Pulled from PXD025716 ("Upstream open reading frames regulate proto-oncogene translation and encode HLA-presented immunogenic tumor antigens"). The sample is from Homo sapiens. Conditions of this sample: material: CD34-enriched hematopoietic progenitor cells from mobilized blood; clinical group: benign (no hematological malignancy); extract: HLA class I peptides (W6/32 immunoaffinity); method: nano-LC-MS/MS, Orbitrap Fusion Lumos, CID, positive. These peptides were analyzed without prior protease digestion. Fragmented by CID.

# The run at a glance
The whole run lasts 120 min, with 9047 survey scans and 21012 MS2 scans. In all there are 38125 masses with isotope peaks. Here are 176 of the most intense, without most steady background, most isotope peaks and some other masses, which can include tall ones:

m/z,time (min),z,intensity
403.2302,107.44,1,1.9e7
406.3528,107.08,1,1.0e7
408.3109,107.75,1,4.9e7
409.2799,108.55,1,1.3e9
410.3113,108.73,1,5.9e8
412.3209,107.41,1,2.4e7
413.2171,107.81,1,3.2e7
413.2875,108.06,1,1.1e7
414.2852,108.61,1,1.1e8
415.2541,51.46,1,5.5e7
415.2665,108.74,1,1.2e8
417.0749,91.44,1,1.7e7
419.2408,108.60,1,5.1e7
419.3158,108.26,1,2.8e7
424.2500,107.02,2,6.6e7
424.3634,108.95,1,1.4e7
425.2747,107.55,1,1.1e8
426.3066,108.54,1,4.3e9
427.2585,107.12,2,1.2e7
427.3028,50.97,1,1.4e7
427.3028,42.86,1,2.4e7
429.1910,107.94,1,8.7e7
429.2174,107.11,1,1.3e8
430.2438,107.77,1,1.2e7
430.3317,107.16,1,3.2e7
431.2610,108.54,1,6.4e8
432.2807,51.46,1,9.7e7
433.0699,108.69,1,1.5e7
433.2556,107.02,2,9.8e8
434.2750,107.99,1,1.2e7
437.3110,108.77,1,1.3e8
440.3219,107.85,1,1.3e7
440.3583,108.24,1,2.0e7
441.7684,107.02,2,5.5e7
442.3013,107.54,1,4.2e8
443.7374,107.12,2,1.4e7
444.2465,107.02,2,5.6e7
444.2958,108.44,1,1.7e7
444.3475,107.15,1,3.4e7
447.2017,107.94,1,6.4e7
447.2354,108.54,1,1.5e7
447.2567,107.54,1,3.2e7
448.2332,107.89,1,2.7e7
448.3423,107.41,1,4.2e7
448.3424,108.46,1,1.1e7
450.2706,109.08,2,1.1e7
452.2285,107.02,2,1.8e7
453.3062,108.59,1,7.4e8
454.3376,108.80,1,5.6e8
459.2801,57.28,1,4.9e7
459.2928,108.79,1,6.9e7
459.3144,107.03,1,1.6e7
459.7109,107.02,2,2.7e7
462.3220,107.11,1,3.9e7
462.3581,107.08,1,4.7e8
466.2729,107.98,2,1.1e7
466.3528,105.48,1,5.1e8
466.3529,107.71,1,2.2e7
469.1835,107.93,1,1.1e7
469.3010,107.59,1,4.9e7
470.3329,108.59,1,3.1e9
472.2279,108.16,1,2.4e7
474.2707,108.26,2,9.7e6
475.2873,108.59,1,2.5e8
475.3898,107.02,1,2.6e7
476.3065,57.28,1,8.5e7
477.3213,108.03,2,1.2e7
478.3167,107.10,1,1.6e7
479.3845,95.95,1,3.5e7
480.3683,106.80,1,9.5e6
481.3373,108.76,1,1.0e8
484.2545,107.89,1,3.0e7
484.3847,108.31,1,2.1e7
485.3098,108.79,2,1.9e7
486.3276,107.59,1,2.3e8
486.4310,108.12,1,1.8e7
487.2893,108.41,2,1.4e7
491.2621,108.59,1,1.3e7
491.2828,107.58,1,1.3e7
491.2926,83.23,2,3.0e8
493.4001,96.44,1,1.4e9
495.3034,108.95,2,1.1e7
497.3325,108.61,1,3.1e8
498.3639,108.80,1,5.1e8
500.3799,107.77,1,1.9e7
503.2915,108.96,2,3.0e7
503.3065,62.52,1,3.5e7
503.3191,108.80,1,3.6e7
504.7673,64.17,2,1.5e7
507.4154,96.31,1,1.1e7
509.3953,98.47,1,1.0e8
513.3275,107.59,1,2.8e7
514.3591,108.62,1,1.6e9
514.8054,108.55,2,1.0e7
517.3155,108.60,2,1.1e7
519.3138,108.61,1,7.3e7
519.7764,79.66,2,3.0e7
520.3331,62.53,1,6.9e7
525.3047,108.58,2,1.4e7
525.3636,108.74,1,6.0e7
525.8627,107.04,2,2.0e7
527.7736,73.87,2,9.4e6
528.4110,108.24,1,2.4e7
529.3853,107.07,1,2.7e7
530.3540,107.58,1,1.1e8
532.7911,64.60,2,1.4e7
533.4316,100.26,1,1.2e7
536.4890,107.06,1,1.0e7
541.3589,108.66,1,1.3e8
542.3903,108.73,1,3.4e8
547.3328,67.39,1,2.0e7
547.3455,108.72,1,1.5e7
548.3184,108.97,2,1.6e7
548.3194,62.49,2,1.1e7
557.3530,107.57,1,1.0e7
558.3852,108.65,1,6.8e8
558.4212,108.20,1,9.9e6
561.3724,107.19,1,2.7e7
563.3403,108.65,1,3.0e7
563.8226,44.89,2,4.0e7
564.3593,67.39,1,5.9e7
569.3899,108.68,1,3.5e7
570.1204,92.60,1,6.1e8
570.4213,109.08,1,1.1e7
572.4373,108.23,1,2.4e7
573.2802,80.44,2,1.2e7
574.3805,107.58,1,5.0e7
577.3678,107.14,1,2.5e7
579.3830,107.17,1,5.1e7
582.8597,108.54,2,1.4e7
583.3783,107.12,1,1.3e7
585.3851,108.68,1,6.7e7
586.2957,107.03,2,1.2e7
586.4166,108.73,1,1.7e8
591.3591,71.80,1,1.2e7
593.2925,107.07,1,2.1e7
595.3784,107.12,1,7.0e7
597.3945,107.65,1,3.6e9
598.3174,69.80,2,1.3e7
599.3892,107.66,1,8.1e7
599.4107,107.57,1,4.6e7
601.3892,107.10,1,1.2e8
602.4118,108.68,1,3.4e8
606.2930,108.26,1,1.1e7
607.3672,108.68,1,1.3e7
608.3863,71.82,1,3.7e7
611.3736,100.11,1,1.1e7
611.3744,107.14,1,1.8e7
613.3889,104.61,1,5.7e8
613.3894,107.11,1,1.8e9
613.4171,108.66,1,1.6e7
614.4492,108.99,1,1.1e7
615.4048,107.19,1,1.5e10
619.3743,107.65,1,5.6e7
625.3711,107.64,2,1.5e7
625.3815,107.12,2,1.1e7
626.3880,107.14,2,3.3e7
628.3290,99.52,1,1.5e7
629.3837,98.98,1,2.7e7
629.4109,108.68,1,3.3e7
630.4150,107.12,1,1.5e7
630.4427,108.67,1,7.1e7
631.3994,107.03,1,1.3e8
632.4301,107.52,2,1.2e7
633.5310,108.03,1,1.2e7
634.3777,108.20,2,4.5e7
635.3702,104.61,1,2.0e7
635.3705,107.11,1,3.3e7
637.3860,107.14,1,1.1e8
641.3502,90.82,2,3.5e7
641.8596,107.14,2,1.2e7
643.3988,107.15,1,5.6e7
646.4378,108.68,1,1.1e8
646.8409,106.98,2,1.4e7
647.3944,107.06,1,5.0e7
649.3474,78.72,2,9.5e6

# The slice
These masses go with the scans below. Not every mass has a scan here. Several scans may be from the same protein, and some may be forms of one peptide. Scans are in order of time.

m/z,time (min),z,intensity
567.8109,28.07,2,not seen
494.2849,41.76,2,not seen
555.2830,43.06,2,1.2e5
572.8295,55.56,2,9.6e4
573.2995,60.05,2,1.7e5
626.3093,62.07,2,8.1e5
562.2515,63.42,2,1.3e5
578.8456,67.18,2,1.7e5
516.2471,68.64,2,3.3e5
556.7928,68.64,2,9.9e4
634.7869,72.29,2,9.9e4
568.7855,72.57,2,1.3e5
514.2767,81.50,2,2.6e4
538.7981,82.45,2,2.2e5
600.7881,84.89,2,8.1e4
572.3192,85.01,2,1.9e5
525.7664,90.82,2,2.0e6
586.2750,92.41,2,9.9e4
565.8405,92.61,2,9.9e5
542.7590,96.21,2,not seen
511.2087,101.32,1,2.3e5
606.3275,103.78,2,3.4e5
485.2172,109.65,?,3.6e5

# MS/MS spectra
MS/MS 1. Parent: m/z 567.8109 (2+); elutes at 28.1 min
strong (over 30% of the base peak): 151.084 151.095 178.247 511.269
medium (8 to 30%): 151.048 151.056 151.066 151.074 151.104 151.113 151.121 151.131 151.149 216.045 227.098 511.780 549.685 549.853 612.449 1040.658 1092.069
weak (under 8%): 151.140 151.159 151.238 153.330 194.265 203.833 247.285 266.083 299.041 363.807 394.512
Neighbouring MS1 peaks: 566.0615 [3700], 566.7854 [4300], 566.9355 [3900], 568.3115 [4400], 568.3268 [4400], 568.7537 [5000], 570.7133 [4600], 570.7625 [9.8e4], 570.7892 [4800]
Peptide: no peptide assigned

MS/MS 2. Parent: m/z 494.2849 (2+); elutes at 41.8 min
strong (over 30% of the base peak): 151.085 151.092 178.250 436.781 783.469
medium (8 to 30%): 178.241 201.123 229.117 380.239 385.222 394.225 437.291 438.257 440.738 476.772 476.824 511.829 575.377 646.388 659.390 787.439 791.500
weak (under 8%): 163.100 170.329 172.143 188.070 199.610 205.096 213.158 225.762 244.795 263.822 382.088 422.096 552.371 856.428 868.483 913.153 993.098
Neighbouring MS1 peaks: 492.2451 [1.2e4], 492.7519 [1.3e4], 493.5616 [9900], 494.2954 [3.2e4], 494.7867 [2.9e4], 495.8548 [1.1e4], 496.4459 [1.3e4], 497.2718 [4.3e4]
Peptide: VTQGGKVIW (prob. 0.90)
From: Ribosome biogenesis protein NSA2 homolog (NSA2, O95478)
Annotation: 783.469 [b(8)+], 394.225 [y(7)++], 201.123 [b(2)+], 659.390 [y(6)+], 787.439 [y(7)+], 205.096 [y(1)+]

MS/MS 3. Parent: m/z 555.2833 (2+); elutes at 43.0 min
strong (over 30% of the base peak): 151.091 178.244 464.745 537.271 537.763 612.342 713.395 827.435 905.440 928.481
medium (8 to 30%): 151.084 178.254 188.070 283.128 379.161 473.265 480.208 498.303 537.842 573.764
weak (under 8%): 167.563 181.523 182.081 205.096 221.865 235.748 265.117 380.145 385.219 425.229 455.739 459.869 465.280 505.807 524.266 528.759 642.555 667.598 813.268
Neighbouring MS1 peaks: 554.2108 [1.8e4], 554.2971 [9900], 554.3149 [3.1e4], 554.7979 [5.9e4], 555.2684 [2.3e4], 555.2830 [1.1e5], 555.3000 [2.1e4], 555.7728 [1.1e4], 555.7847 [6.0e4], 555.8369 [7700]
Peptide: RLDINTNTY (prob. 0.99)
From: Nucleotide exchange factor SIL1 (SIL1, Q9H173)
Annotation: 464.745 [b(8)++], 928.481 [b(8)+], 827.435 [b(7)+], 612.342 [b(5)+], 713.395 [b(6)+], 498.303 [b(4)+], 379.161 [y(3)-H2O+], 283.128 [y(2)+], 480.208 [y(4)-H2O+], 182.081 [y(1)+], 455.739 [b(8)-H2O++], 265.117 [y(2)-H2O+], 380.145 [y(3)-NH3+], 385.219 [b(3)+]

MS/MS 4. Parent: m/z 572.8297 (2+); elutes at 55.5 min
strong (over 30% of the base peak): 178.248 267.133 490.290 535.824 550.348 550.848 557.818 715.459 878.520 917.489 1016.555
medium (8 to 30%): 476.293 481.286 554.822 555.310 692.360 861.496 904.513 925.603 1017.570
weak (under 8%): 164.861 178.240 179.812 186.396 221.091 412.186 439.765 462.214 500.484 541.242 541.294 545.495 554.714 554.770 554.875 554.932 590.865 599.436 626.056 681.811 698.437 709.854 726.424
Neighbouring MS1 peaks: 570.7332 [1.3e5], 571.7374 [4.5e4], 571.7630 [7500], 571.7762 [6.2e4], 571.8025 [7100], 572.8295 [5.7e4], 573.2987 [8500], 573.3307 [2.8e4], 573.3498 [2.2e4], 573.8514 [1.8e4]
Peptide: KVFRALYTF (prob. 0.99)
From: Osteoclast-stimulating factor 1 (OSTF1, Q92882)
Annotation: 878.520 [b(7)+], 490.290 [b(8)++], 1016.555 [y(8)+], 917.489 [y(7)+], 267.133 [y(2)+], 715.459 [b(6)+], 481.286 [b(8)-H2O++], 861.496 [b(7)-NH3+], 439.765 [b(7)++], 698.437 [b(6)-NH3+], 412.186 [y(3)-H2O+]

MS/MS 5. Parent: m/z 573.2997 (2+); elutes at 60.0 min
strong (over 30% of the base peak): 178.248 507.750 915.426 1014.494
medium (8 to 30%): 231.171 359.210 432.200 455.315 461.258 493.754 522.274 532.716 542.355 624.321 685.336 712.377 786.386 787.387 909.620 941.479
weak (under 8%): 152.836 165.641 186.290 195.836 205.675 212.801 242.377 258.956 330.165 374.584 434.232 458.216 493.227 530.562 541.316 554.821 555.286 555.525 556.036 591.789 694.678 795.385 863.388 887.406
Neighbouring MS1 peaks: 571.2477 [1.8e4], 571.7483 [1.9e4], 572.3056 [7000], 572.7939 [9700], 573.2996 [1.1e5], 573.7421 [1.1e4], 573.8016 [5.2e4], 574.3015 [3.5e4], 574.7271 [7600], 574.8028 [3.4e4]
Peptide: KVMYYTEVI (prob. 0.99)
From: SEC14-like protein 1 (SEC14L1, Q92503)
Annotation: 1014.494 [b(8)+], 507.750 [b(8)++], 915.426 [b(7)+], 685.336 [b(5)+], 461.258 [y(4)+], 787.387 [y(6)+], 522.274 [b(4)+], 624.321 [y(5)+], 359.210 [b(3)+], 786.386 [b(6)+], 231.171 [y(2)+], 458.216 [b(7)++], 493.227 [int YTEV], 330.165 [int TEV]

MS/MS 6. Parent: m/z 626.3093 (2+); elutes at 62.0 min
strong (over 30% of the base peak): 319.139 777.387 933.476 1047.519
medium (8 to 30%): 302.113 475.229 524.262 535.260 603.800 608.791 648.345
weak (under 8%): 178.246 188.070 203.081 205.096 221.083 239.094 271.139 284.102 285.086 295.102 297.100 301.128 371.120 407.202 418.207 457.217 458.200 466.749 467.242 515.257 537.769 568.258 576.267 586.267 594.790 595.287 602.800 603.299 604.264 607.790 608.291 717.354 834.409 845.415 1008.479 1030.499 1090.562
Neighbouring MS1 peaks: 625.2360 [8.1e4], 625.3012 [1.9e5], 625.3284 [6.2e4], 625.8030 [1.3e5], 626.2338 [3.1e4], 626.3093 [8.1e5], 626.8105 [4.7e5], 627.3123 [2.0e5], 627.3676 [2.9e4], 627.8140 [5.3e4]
Peptide: RSYQLEGVNW (prob. 0.99)
From: Chromodomain-helicase-DNA-binding protein 1-like (CHD1L, Q86WJ1)
Annotation: 933.476 [b(8)+], 319.139 [y(2)+], 1047.519 [b(9)+], 777.387 [b(6)+], 648.345 [b(5)+], 302.113 [y(2)-NH3+], 475.229 [y(4)+], 535.260 [b(4)+], 524.262 [b(9)++], 834.409 [b(7)+], 717.354 [y(6)+], 467.242 [b(8)++], 205.096 [y(1)+], 515.257 [b(9)-H2O++], 457.217 [y(4)-H2O+], 458.200 [y(4)-NH3+], 301.128 [y(2)-H2O+], 418.207 [y(3)+], 1030.499 [b(9)-NH3+], 271.139 [int GVN], 407.202 [b(3)+], 845.415 [y(7)+], 1008.479 [y(8)+]

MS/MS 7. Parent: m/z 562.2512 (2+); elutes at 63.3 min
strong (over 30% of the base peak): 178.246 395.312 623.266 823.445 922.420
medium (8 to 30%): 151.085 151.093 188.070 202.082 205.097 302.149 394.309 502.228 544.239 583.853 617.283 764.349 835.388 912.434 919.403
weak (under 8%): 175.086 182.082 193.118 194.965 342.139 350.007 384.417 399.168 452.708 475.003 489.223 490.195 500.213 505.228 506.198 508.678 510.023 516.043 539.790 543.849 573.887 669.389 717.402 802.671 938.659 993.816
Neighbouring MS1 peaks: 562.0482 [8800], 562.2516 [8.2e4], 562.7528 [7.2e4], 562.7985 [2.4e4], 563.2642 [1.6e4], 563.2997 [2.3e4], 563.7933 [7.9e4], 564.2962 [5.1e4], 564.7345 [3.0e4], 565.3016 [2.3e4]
Peptide: NSSAFQHFW (prob. 0.99)
From: Protein mono-ADP-ribosyltransferase PARP16 (PARP16, Q8N5Y8)
Annotation: 922.420 [y(7)+], 764.349 [y(5)+], 835.388 [y(6)+], 919.403 [b(8)+], 617.283 [y(4)+], 205.097 [y(1)+], 202.082 [b(2)+], 452.708 [y(7)-H2O++], 342.139 [b(4)-H2O+], 490.195 [b(5)-NH3+], 505.228 [y(8)++], 489.223 [y(3)+]

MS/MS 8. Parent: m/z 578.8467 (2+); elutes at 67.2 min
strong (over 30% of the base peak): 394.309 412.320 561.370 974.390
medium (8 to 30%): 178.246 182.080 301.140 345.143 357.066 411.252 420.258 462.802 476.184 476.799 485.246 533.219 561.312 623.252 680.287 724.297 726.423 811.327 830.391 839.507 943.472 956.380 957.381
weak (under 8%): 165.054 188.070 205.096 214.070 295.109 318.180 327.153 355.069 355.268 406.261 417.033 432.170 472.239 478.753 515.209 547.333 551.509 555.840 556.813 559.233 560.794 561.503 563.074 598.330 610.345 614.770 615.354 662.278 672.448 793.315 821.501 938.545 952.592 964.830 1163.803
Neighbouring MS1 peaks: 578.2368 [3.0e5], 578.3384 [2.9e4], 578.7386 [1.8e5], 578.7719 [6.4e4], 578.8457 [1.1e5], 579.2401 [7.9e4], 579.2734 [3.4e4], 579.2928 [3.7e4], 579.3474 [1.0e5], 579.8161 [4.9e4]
Peptide: RGVGDIKILW (prob. 0.90)
From: E3 SUMO-protein ligase RanBP2 (RANBP2, P49792)
Annotation: 476.799 [b(9)++], 485.246 [b(5)+], 726.423 [b(7)+], 839.507 [b(8)+], 411.252 [b(8)-H2O++], 420.258 [b(8)++], 598.330 [b(6)+], 318.180 [y(2)+], 821.501 [b(8)-H2O+], 672.448 [y(5)+], 205.096 [y(1)+], 952.592 [b(9)+]
Likely co-fragmented peptide: SSEQTFMYY, charge 2, m/z 578.24; its peaks: 182.080 [y(1)+], 345.143 [y(2)+], 432.170 [b(4)+], 476.184 [y(3)+], 533.219 [b(5)+], 623.252 [y(4)+], 680.287 [b(6)+], 724.297 [y(5)+], 811.327 [b(7)+], 974.390 [b(8)+]

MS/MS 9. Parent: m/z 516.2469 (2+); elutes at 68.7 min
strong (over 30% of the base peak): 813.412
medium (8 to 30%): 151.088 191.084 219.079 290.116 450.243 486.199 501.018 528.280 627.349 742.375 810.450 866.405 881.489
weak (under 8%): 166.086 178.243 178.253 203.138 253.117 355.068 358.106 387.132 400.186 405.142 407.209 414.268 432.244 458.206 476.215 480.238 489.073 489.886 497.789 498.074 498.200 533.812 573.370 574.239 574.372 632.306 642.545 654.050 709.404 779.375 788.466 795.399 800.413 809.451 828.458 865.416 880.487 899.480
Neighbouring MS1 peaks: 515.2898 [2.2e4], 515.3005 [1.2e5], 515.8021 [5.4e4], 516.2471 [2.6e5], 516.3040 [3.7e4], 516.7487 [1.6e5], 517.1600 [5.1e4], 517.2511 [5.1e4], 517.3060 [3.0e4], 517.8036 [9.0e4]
Peptide: SMADVKFSF (prob. 0.99)
From: Scaffold protein ILK (ILK, Q13418)
Annotation: 813.412 [y(7)+], 742.375 [y(6)+], 191.084 [a(2)+], 866.405 [b(8)+], 528.280 [y(4)+], 219.079 [b(2)+], 627.349 [y(5)+], 290.116 [b(3)+], 486.199 [b(5)-H2O+], 405.142 [b(4)+], 779.375 [b(7)+], 253.117 [y(2)+], 795.399 [y(7)-H2O+], 166.086 [y(1)+], 400.186 [y(3)+], 387.132 [b(4)-H2O+], 632.306 [b(6)+], 407.209 [y(7)++]

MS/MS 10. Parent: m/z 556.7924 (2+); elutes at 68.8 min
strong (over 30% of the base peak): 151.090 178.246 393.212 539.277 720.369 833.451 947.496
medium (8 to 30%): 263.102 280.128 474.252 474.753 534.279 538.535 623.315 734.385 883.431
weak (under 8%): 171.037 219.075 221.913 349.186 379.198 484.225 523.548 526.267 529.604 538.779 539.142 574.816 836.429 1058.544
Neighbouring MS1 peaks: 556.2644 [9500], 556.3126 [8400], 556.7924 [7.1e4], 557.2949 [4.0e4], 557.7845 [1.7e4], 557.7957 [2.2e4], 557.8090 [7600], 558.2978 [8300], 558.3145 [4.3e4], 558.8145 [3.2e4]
Peptide: KTYPPFVNF (prob. 0.99)
From: Protein ECT2 (ECT2, Q9H8V3)
Annotation: 720.369 [y(6)+], 833.451 [b(7)+], 393.212 [b(3)+], 947.496 [b(8)+], 734.385 [b(6)+], 280.128 [y(2)+], 623.315 [y(5)+], 883.431 [y(7)+], 474.753 [b(8)++ isotope], 263.102 [y(2)-NH3+], 474.252 [b(8)++], 379.198 [y(3)+], 526.267 [y(4)+]

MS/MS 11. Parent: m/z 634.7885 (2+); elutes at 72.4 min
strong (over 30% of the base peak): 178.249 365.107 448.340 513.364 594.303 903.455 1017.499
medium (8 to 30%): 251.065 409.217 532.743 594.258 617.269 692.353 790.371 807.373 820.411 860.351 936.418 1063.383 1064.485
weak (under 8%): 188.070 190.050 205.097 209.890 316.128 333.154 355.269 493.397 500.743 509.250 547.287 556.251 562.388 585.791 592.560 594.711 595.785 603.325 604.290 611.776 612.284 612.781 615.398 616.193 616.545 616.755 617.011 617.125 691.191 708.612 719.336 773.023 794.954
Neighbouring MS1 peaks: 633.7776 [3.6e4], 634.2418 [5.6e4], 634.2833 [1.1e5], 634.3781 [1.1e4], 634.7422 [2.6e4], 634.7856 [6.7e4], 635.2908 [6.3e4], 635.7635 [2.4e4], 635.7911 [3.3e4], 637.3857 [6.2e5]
Peptide: GTHLPWDEQW (prob. 0.99)
From: Leucine--tRNA ligase, cytoplasmic (LARS1, Q9P2J5)
Annotation: 1064.485 [b(9)+], 532.743 [b(9)++], 860.351 [y(6)+], 936.418 [b(8)+], 692.353 [b(6)+], 409.217 [b(4)+], 807.373 [b(7)+], 205.097 [y(1)+], 333.154 [y(2)+], 316.128 [y(2)-NH3+]

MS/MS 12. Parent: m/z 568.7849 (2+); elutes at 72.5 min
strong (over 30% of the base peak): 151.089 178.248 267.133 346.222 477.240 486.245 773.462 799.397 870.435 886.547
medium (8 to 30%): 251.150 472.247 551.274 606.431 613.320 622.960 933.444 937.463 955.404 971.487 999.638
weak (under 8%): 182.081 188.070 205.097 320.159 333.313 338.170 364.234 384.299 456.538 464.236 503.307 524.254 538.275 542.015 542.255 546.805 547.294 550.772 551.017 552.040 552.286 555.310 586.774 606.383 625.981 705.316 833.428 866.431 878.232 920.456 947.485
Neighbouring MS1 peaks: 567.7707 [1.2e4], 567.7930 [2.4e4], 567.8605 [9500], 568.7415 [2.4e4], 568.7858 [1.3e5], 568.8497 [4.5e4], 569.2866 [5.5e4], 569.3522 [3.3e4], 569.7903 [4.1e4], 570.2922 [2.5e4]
Peptide: AQARWWATF (prob. 0.99)
From: Sphingomyelin phosphodiesterase 2 (SMPD2, O60906)
Annotation: 486.245 [b(8)++], 870.435 [b(7)+], 799.397 [b(6)+], 267.133 [y(2)+], 477.240 [b(8)-H2O++], 971.487 [b(8)+], 613.320 [b(5)+], 937.463 [y(7)+], 338.170 [y(3)+], 320.159 [y(3)-H2O+], 524.254 [y(4)+], 866.431 [y(6)+]

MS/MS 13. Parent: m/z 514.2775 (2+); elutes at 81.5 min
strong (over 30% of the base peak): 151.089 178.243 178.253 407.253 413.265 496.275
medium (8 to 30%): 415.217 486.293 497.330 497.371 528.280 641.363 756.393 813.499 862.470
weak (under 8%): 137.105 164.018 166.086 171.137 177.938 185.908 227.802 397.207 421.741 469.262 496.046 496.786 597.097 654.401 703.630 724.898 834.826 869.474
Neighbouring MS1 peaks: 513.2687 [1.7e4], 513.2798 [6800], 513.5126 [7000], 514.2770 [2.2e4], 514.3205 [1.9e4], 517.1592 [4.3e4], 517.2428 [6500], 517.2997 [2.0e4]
Peptide: ASLDIKSFF (prob. 0.90)
From: SEC14-like protein 1 (SEC14L1, Q92503)
Annotation: 756.393 [y(6)+], 862.470 [b(8)+], 528.280 [y(4)+], 641.363 [y(5)+], 166.086 [y(1)+], 869.474 [y(7)+]

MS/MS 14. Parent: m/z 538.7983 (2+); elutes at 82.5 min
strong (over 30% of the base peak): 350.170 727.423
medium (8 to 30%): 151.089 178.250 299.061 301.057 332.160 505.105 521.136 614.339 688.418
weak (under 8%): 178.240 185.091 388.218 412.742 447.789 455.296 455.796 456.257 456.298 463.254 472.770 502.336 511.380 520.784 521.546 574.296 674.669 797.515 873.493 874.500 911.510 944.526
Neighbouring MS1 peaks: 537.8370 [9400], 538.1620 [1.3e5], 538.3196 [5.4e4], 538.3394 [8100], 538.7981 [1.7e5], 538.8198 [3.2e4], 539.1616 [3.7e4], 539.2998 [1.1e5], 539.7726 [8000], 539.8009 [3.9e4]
Peptide: RIASWLPSF (prob. 0.99)
From: E3 ubiquitin-protein ligase AMFR (AMFR, Q9UKV5)
Annotation: 727.423 [b(6)+], 350.170 [y(3)+], 614.339 [b(5)+], 332.160 [y(3)-H2O+], 463.254 [y(4)+], 911.510 [b(8)+], 185.091 [int PS], 412.742 [b(7)++], 456.257 [b(8)++]

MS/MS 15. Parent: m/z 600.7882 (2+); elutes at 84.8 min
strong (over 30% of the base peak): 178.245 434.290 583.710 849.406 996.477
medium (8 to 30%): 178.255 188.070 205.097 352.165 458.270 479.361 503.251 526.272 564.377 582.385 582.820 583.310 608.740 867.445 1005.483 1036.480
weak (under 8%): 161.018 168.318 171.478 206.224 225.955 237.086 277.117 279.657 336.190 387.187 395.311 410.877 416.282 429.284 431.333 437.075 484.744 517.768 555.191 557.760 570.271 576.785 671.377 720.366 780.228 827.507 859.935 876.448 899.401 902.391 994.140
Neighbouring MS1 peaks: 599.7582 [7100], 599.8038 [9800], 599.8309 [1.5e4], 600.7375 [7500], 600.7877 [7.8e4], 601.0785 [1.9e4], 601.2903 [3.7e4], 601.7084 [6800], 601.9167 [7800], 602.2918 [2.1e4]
Peptide: TSIRDFEFW (prob. 0.99)
From: Spectrin alpha chain, erythrocytic 1 (SPTA1, P02549)
Annotation: 996.477 [b(8)+], 849.406 [b(7)+], 352.165 [y(2)+], 205.097 [y(1)+], 458.270 [b(4)+], 720.366 [b(6)+], 899.401 [y(6)+]

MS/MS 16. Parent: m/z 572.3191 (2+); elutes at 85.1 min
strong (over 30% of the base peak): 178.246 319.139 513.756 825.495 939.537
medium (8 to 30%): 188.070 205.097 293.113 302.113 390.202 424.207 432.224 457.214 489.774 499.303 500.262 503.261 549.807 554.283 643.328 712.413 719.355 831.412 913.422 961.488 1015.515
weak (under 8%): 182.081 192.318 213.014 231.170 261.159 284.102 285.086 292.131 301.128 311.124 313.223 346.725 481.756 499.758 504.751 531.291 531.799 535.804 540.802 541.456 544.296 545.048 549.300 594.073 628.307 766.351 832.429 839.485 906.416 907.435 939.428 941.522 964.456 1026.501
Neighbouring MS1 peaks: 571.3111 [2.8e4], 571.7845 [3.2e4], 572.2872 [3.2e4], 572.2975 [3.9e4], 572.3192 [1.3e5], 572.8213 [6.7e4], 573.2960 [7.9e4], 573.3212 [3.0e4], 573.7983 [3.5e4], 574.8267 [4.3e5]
Peptide: KAIWNVINW (prob. 0.99)
From: Superoxide dismutase [Mn], mitochondrial (SOD2, P04179)
Annotation: 825.495 [b(7)+], 939.537 [b(8)+], 319.139 [y(2)+], 712.413 [b(6)+], 205.097 [y(1)+], 302.113 [y(2)-NH3+], 432.224 [y(3)+], 831.412 [y(6)+], 499.303 [b(4)+], 531.291 [y(4)+], 313.223 [b(3)+], 301.128 [y(2)-H2O+], 628.307 [y(5)-NH3+]

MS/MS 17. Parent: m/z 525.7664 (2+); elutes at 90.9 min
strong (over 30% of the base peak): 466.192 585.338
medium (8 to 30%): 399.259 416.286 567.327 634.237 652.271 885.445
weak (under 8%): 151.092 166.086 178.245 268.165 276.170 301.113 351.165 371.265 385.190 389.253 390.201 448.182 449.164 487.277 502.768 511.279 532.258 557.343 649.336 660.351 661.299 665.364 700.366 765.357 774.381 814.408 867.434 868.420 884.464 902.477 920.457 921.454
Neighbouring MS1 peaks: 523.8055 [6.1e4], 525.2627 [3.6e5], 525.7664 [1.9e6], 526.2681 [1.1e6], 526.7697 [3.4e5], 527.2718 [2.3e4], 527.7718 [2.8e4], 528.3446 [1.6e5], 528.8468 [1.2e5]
Peptide: ATILWDNAF (prob. 0.99)
From: Signal transducer and activator of transcription 6 (STAT6, P42226)
Annotation: 585.338 [b(5)+], 466.192 [y(4)+], 567.327 [b(5)-H2O+], 885.445 [b(8)+], 652.271 [y(5)+], 399.259 [b(4)+], 301.113 [int DNA], 700.366 [b(6)+], 268.165 [b(3)-H2O+], 449.164 [y(4)-NH3+], 166.086 [y(1)+], 765.357 [y(6)+], 557.343 [a(5)+], 448.182 [y(4)-H2O+], 351.165 [y(3)+], 868.420 [b(8)-NH3+], 814.408 [b(7)+], 371.265 [a(4)+], 867.434 [b(8)-H2O+]

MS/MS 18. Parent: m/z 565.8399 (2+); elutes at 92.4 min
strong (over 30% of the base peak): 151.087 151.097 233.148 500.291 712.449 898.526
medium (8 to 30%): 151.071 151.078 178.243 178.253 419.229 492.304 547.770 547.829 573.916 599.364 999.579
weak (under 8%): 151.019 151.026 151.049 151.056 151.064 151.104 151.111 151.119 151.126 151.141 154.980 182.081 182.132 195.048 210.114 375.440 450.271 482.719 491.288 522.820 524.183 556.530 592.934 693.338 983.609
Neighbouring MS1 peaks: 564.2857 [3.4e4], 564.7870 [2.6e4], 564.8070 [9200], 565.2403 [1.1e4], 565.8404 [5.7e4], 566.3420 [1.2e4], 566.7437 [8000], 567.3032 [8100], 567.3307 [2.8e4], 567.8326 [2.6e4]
Peptide: RVFPVLWTL (prob. 0.99)
From: SEC14-like protein 1 (SEC14L1, Q92503) (or a close relative)
Annotation: 500.291 [b(4)+], 898.526 [b(7)+], 712.449 [b(6)+], 233.148 [y(2)+], 419.229 [y(3)+], 599.364 [b(5)+], 999.579 [b(8)+], 491.288 [b(8)-H2O++]

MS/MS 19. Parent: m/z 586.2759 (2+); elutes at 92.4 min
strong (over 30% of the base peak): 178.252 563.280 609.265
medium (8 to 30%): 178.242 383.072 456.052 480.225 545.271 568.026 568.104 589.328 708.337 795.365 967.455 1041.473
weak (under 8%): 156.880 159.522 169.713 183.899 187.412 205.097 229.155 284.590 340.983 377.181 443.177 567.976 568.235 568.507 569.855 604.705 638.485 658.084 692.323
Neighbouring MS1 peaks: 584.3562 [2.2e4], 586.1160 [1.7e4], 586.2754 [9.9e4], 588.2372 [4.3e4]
Peptide: GTFASVEQFW (prob. 0.99)
From: Eukaryotic translation initiation factor 4E type 2 (EIF4E2, O60573)
Annotation: 609.265 [y(4)+], 563.280 [b(6)+], 545.271 [b(6)-H2O+], 795.365 [y(6)+], 967.455 [b(9)+], 480.225 [y(3)+], 708.337 [y(5)+], 692.323 [b(7)+], 377.181 [b(4)+], 205.097 [y(1)+]

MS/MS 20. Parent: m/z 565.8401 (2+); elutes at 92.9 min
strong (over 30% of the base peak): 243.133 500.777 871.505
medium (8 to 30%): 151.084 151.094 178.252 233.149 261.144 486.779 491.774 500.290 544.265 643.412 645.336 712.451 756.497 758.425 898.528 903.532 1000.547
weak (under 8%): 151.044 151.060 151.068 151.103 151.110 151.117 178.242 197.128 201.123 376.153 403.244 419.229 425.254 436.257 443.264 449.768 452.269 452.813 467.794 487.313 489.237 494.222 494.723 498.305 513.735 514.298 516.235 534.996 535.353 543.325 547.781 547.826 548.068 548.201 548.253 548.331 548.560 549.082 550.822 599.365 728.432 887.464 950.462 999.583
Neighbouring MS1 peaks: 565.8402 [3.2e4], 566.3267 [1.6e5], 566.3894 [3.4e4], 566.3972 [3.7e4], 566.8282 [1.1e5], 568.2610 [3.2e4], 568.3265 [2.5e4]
Same precursor as scan 18. Shared peaks include that scan's b(5)+, b(6)+, b(7)+, b(8)+, y(2)+ and y(3)+.
Peptide: RVFPVLWTL (prob. 0.99)
From: SEC14-like protein 1 (SEC14L1, Q92503) (or a close relative)
Annotation: 898.528 [b(7)+], 712.451 [b(6)+], 233.149 [y(2)+], 491.774 [b(8)-NH3++], 419.229 [y(3)+], 403.244 [b(3)+], 599.365 [b(5)+], 449.768 [b(7)++], 728.432 [y(6)+], 999.583 [b(8)+], 514.298 [y(4)-H2O+]

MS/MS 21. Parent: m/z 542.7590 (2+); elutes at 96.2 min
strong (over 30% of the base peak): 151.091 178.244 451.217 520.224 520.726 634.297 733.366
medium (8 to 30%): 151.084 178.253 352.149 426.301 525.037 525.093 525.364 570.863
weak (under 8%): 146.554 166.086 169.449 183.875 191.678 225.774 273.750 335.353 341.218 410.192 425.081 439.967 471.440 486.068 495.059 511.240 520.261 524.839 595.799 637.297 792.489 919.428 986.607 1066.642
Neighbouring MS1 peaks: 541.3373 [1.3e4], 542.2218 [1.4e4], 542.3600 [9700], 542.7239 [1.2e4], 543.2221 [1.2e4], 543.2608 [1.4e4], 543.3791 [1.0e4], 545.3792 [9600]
Peptide: AQFTWVDAF (prob. 0.99)
From: Cell division cycle and apoptosis regulator protein 1 (CCAR1, Q8IX12)
Annotation: 733.366 [b(6)+], 634.297 [b(5)+], 451.217 [y(4)+], 352.149 [y(3)+], 919.428 [b(8)+], 637.297 [y(5)+], 166.086 [y(1)+]

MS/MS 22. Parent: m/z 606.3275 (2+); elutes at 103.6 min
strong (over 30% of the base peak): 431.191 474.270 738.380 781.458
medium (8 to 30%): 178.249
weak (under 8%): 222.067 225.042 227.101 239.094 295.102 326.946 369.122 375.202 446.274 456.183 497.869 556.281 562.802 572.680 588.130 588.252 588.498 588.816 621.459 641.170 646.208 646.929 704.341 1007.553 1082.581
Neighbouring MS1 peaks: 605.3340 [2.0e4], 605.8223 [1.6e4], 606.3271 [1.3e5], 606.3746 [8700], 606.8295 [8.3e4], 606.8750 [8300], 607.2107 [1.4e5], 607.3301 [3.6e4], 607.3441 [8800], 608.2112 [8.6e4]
Peptide: VQFVPPLPEW (prob. 0.90)
From: Lysine-specific histone demethylase 1A (KDM1A, O60341)
Annotation: 738.380 [y(6)+], 474.270 [b(4)+], 781.458 [b(7)+], 431.191 [y(3)+], 375.202 [b(3)+], 446.274 [a(4)+], 1007.553 [b(9)+], 227.101 [int PE]

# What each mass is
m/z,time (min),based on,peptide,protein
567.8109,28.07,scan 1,not assigned,-
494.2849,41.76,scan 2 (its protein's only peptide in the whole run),VTQGGKVIW,NSA2 (rests on one peptide)
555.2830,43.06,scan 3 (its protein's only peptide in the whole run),RLDINTNTY,SIL1 (rests on one peptide)
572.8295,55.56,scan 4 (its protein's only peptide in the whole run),KVFRALYTF,OSTF1 (rests on one peptide)
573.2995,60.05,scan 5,KVMYYTEVI,SEC14L1
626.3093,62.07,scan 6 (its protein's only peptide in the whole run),RSYQLEGVNW,CHD1L (rests on one peptide)
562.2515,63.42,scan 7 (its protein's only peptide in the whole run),NSSAFQHFW,PARP16 (rests on one peptide)
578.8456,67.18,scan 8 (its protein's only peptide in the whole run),RGVGDIKILW,RANBP2 (rests on one peptide)
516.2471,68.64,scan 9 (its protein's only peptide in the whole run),SMADVKFSF,ILK (rests on one peptide)
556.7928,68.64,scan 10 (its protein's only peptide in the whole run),KTYPPFVNF,ECT2 (rests on one peptide)
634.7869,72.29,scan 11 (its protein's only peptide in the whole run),GTHLPWDEQW,LARS1 (rests on one peptide)
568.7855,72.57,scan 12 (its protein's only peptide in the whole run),AQARWWATF,SMPD2 (rests on one peptide)
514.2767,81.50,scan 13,ASLDIKSFF,SEC14L1
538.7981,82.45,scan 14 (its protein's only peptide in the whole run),RIASWLPSF,AMFR (rests on one peptide)
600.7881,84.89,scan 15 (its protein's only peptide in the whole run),TSIRDFEFW,SPTA1 (rests on one peptide)
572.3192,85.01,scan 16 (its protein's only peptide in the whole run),KAIWNVINW,SOD2 (rests on one peptide)
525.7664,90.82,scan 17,ATILWDNAF,STAT6
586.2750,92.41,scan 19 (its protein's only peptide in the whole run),GTFASVEQFW,EIF4E2 (rests on one peptide)
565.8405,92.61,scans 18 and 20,RVFPVLWTL,SEC14L1 (or a close relative)
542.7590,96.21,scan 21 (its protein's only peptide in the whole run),AQFTWVDAF,CCAR1 (rests on one peptide)
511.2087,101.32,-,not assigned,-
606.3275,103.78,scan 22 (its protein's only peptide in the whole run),VQFVPPLPEW,KDM1A (rests on one peptide)
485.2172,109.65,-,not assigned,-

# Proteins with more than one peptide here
- Scans 5, 13, 18 and 20: 3 peptides of SEC14-like protein 1 (SEC14L1, Q92503). These scans cover residues 130-138, 439-447 and 667-675 of its 715 residues. 1 of the peptides could also come from a close relative.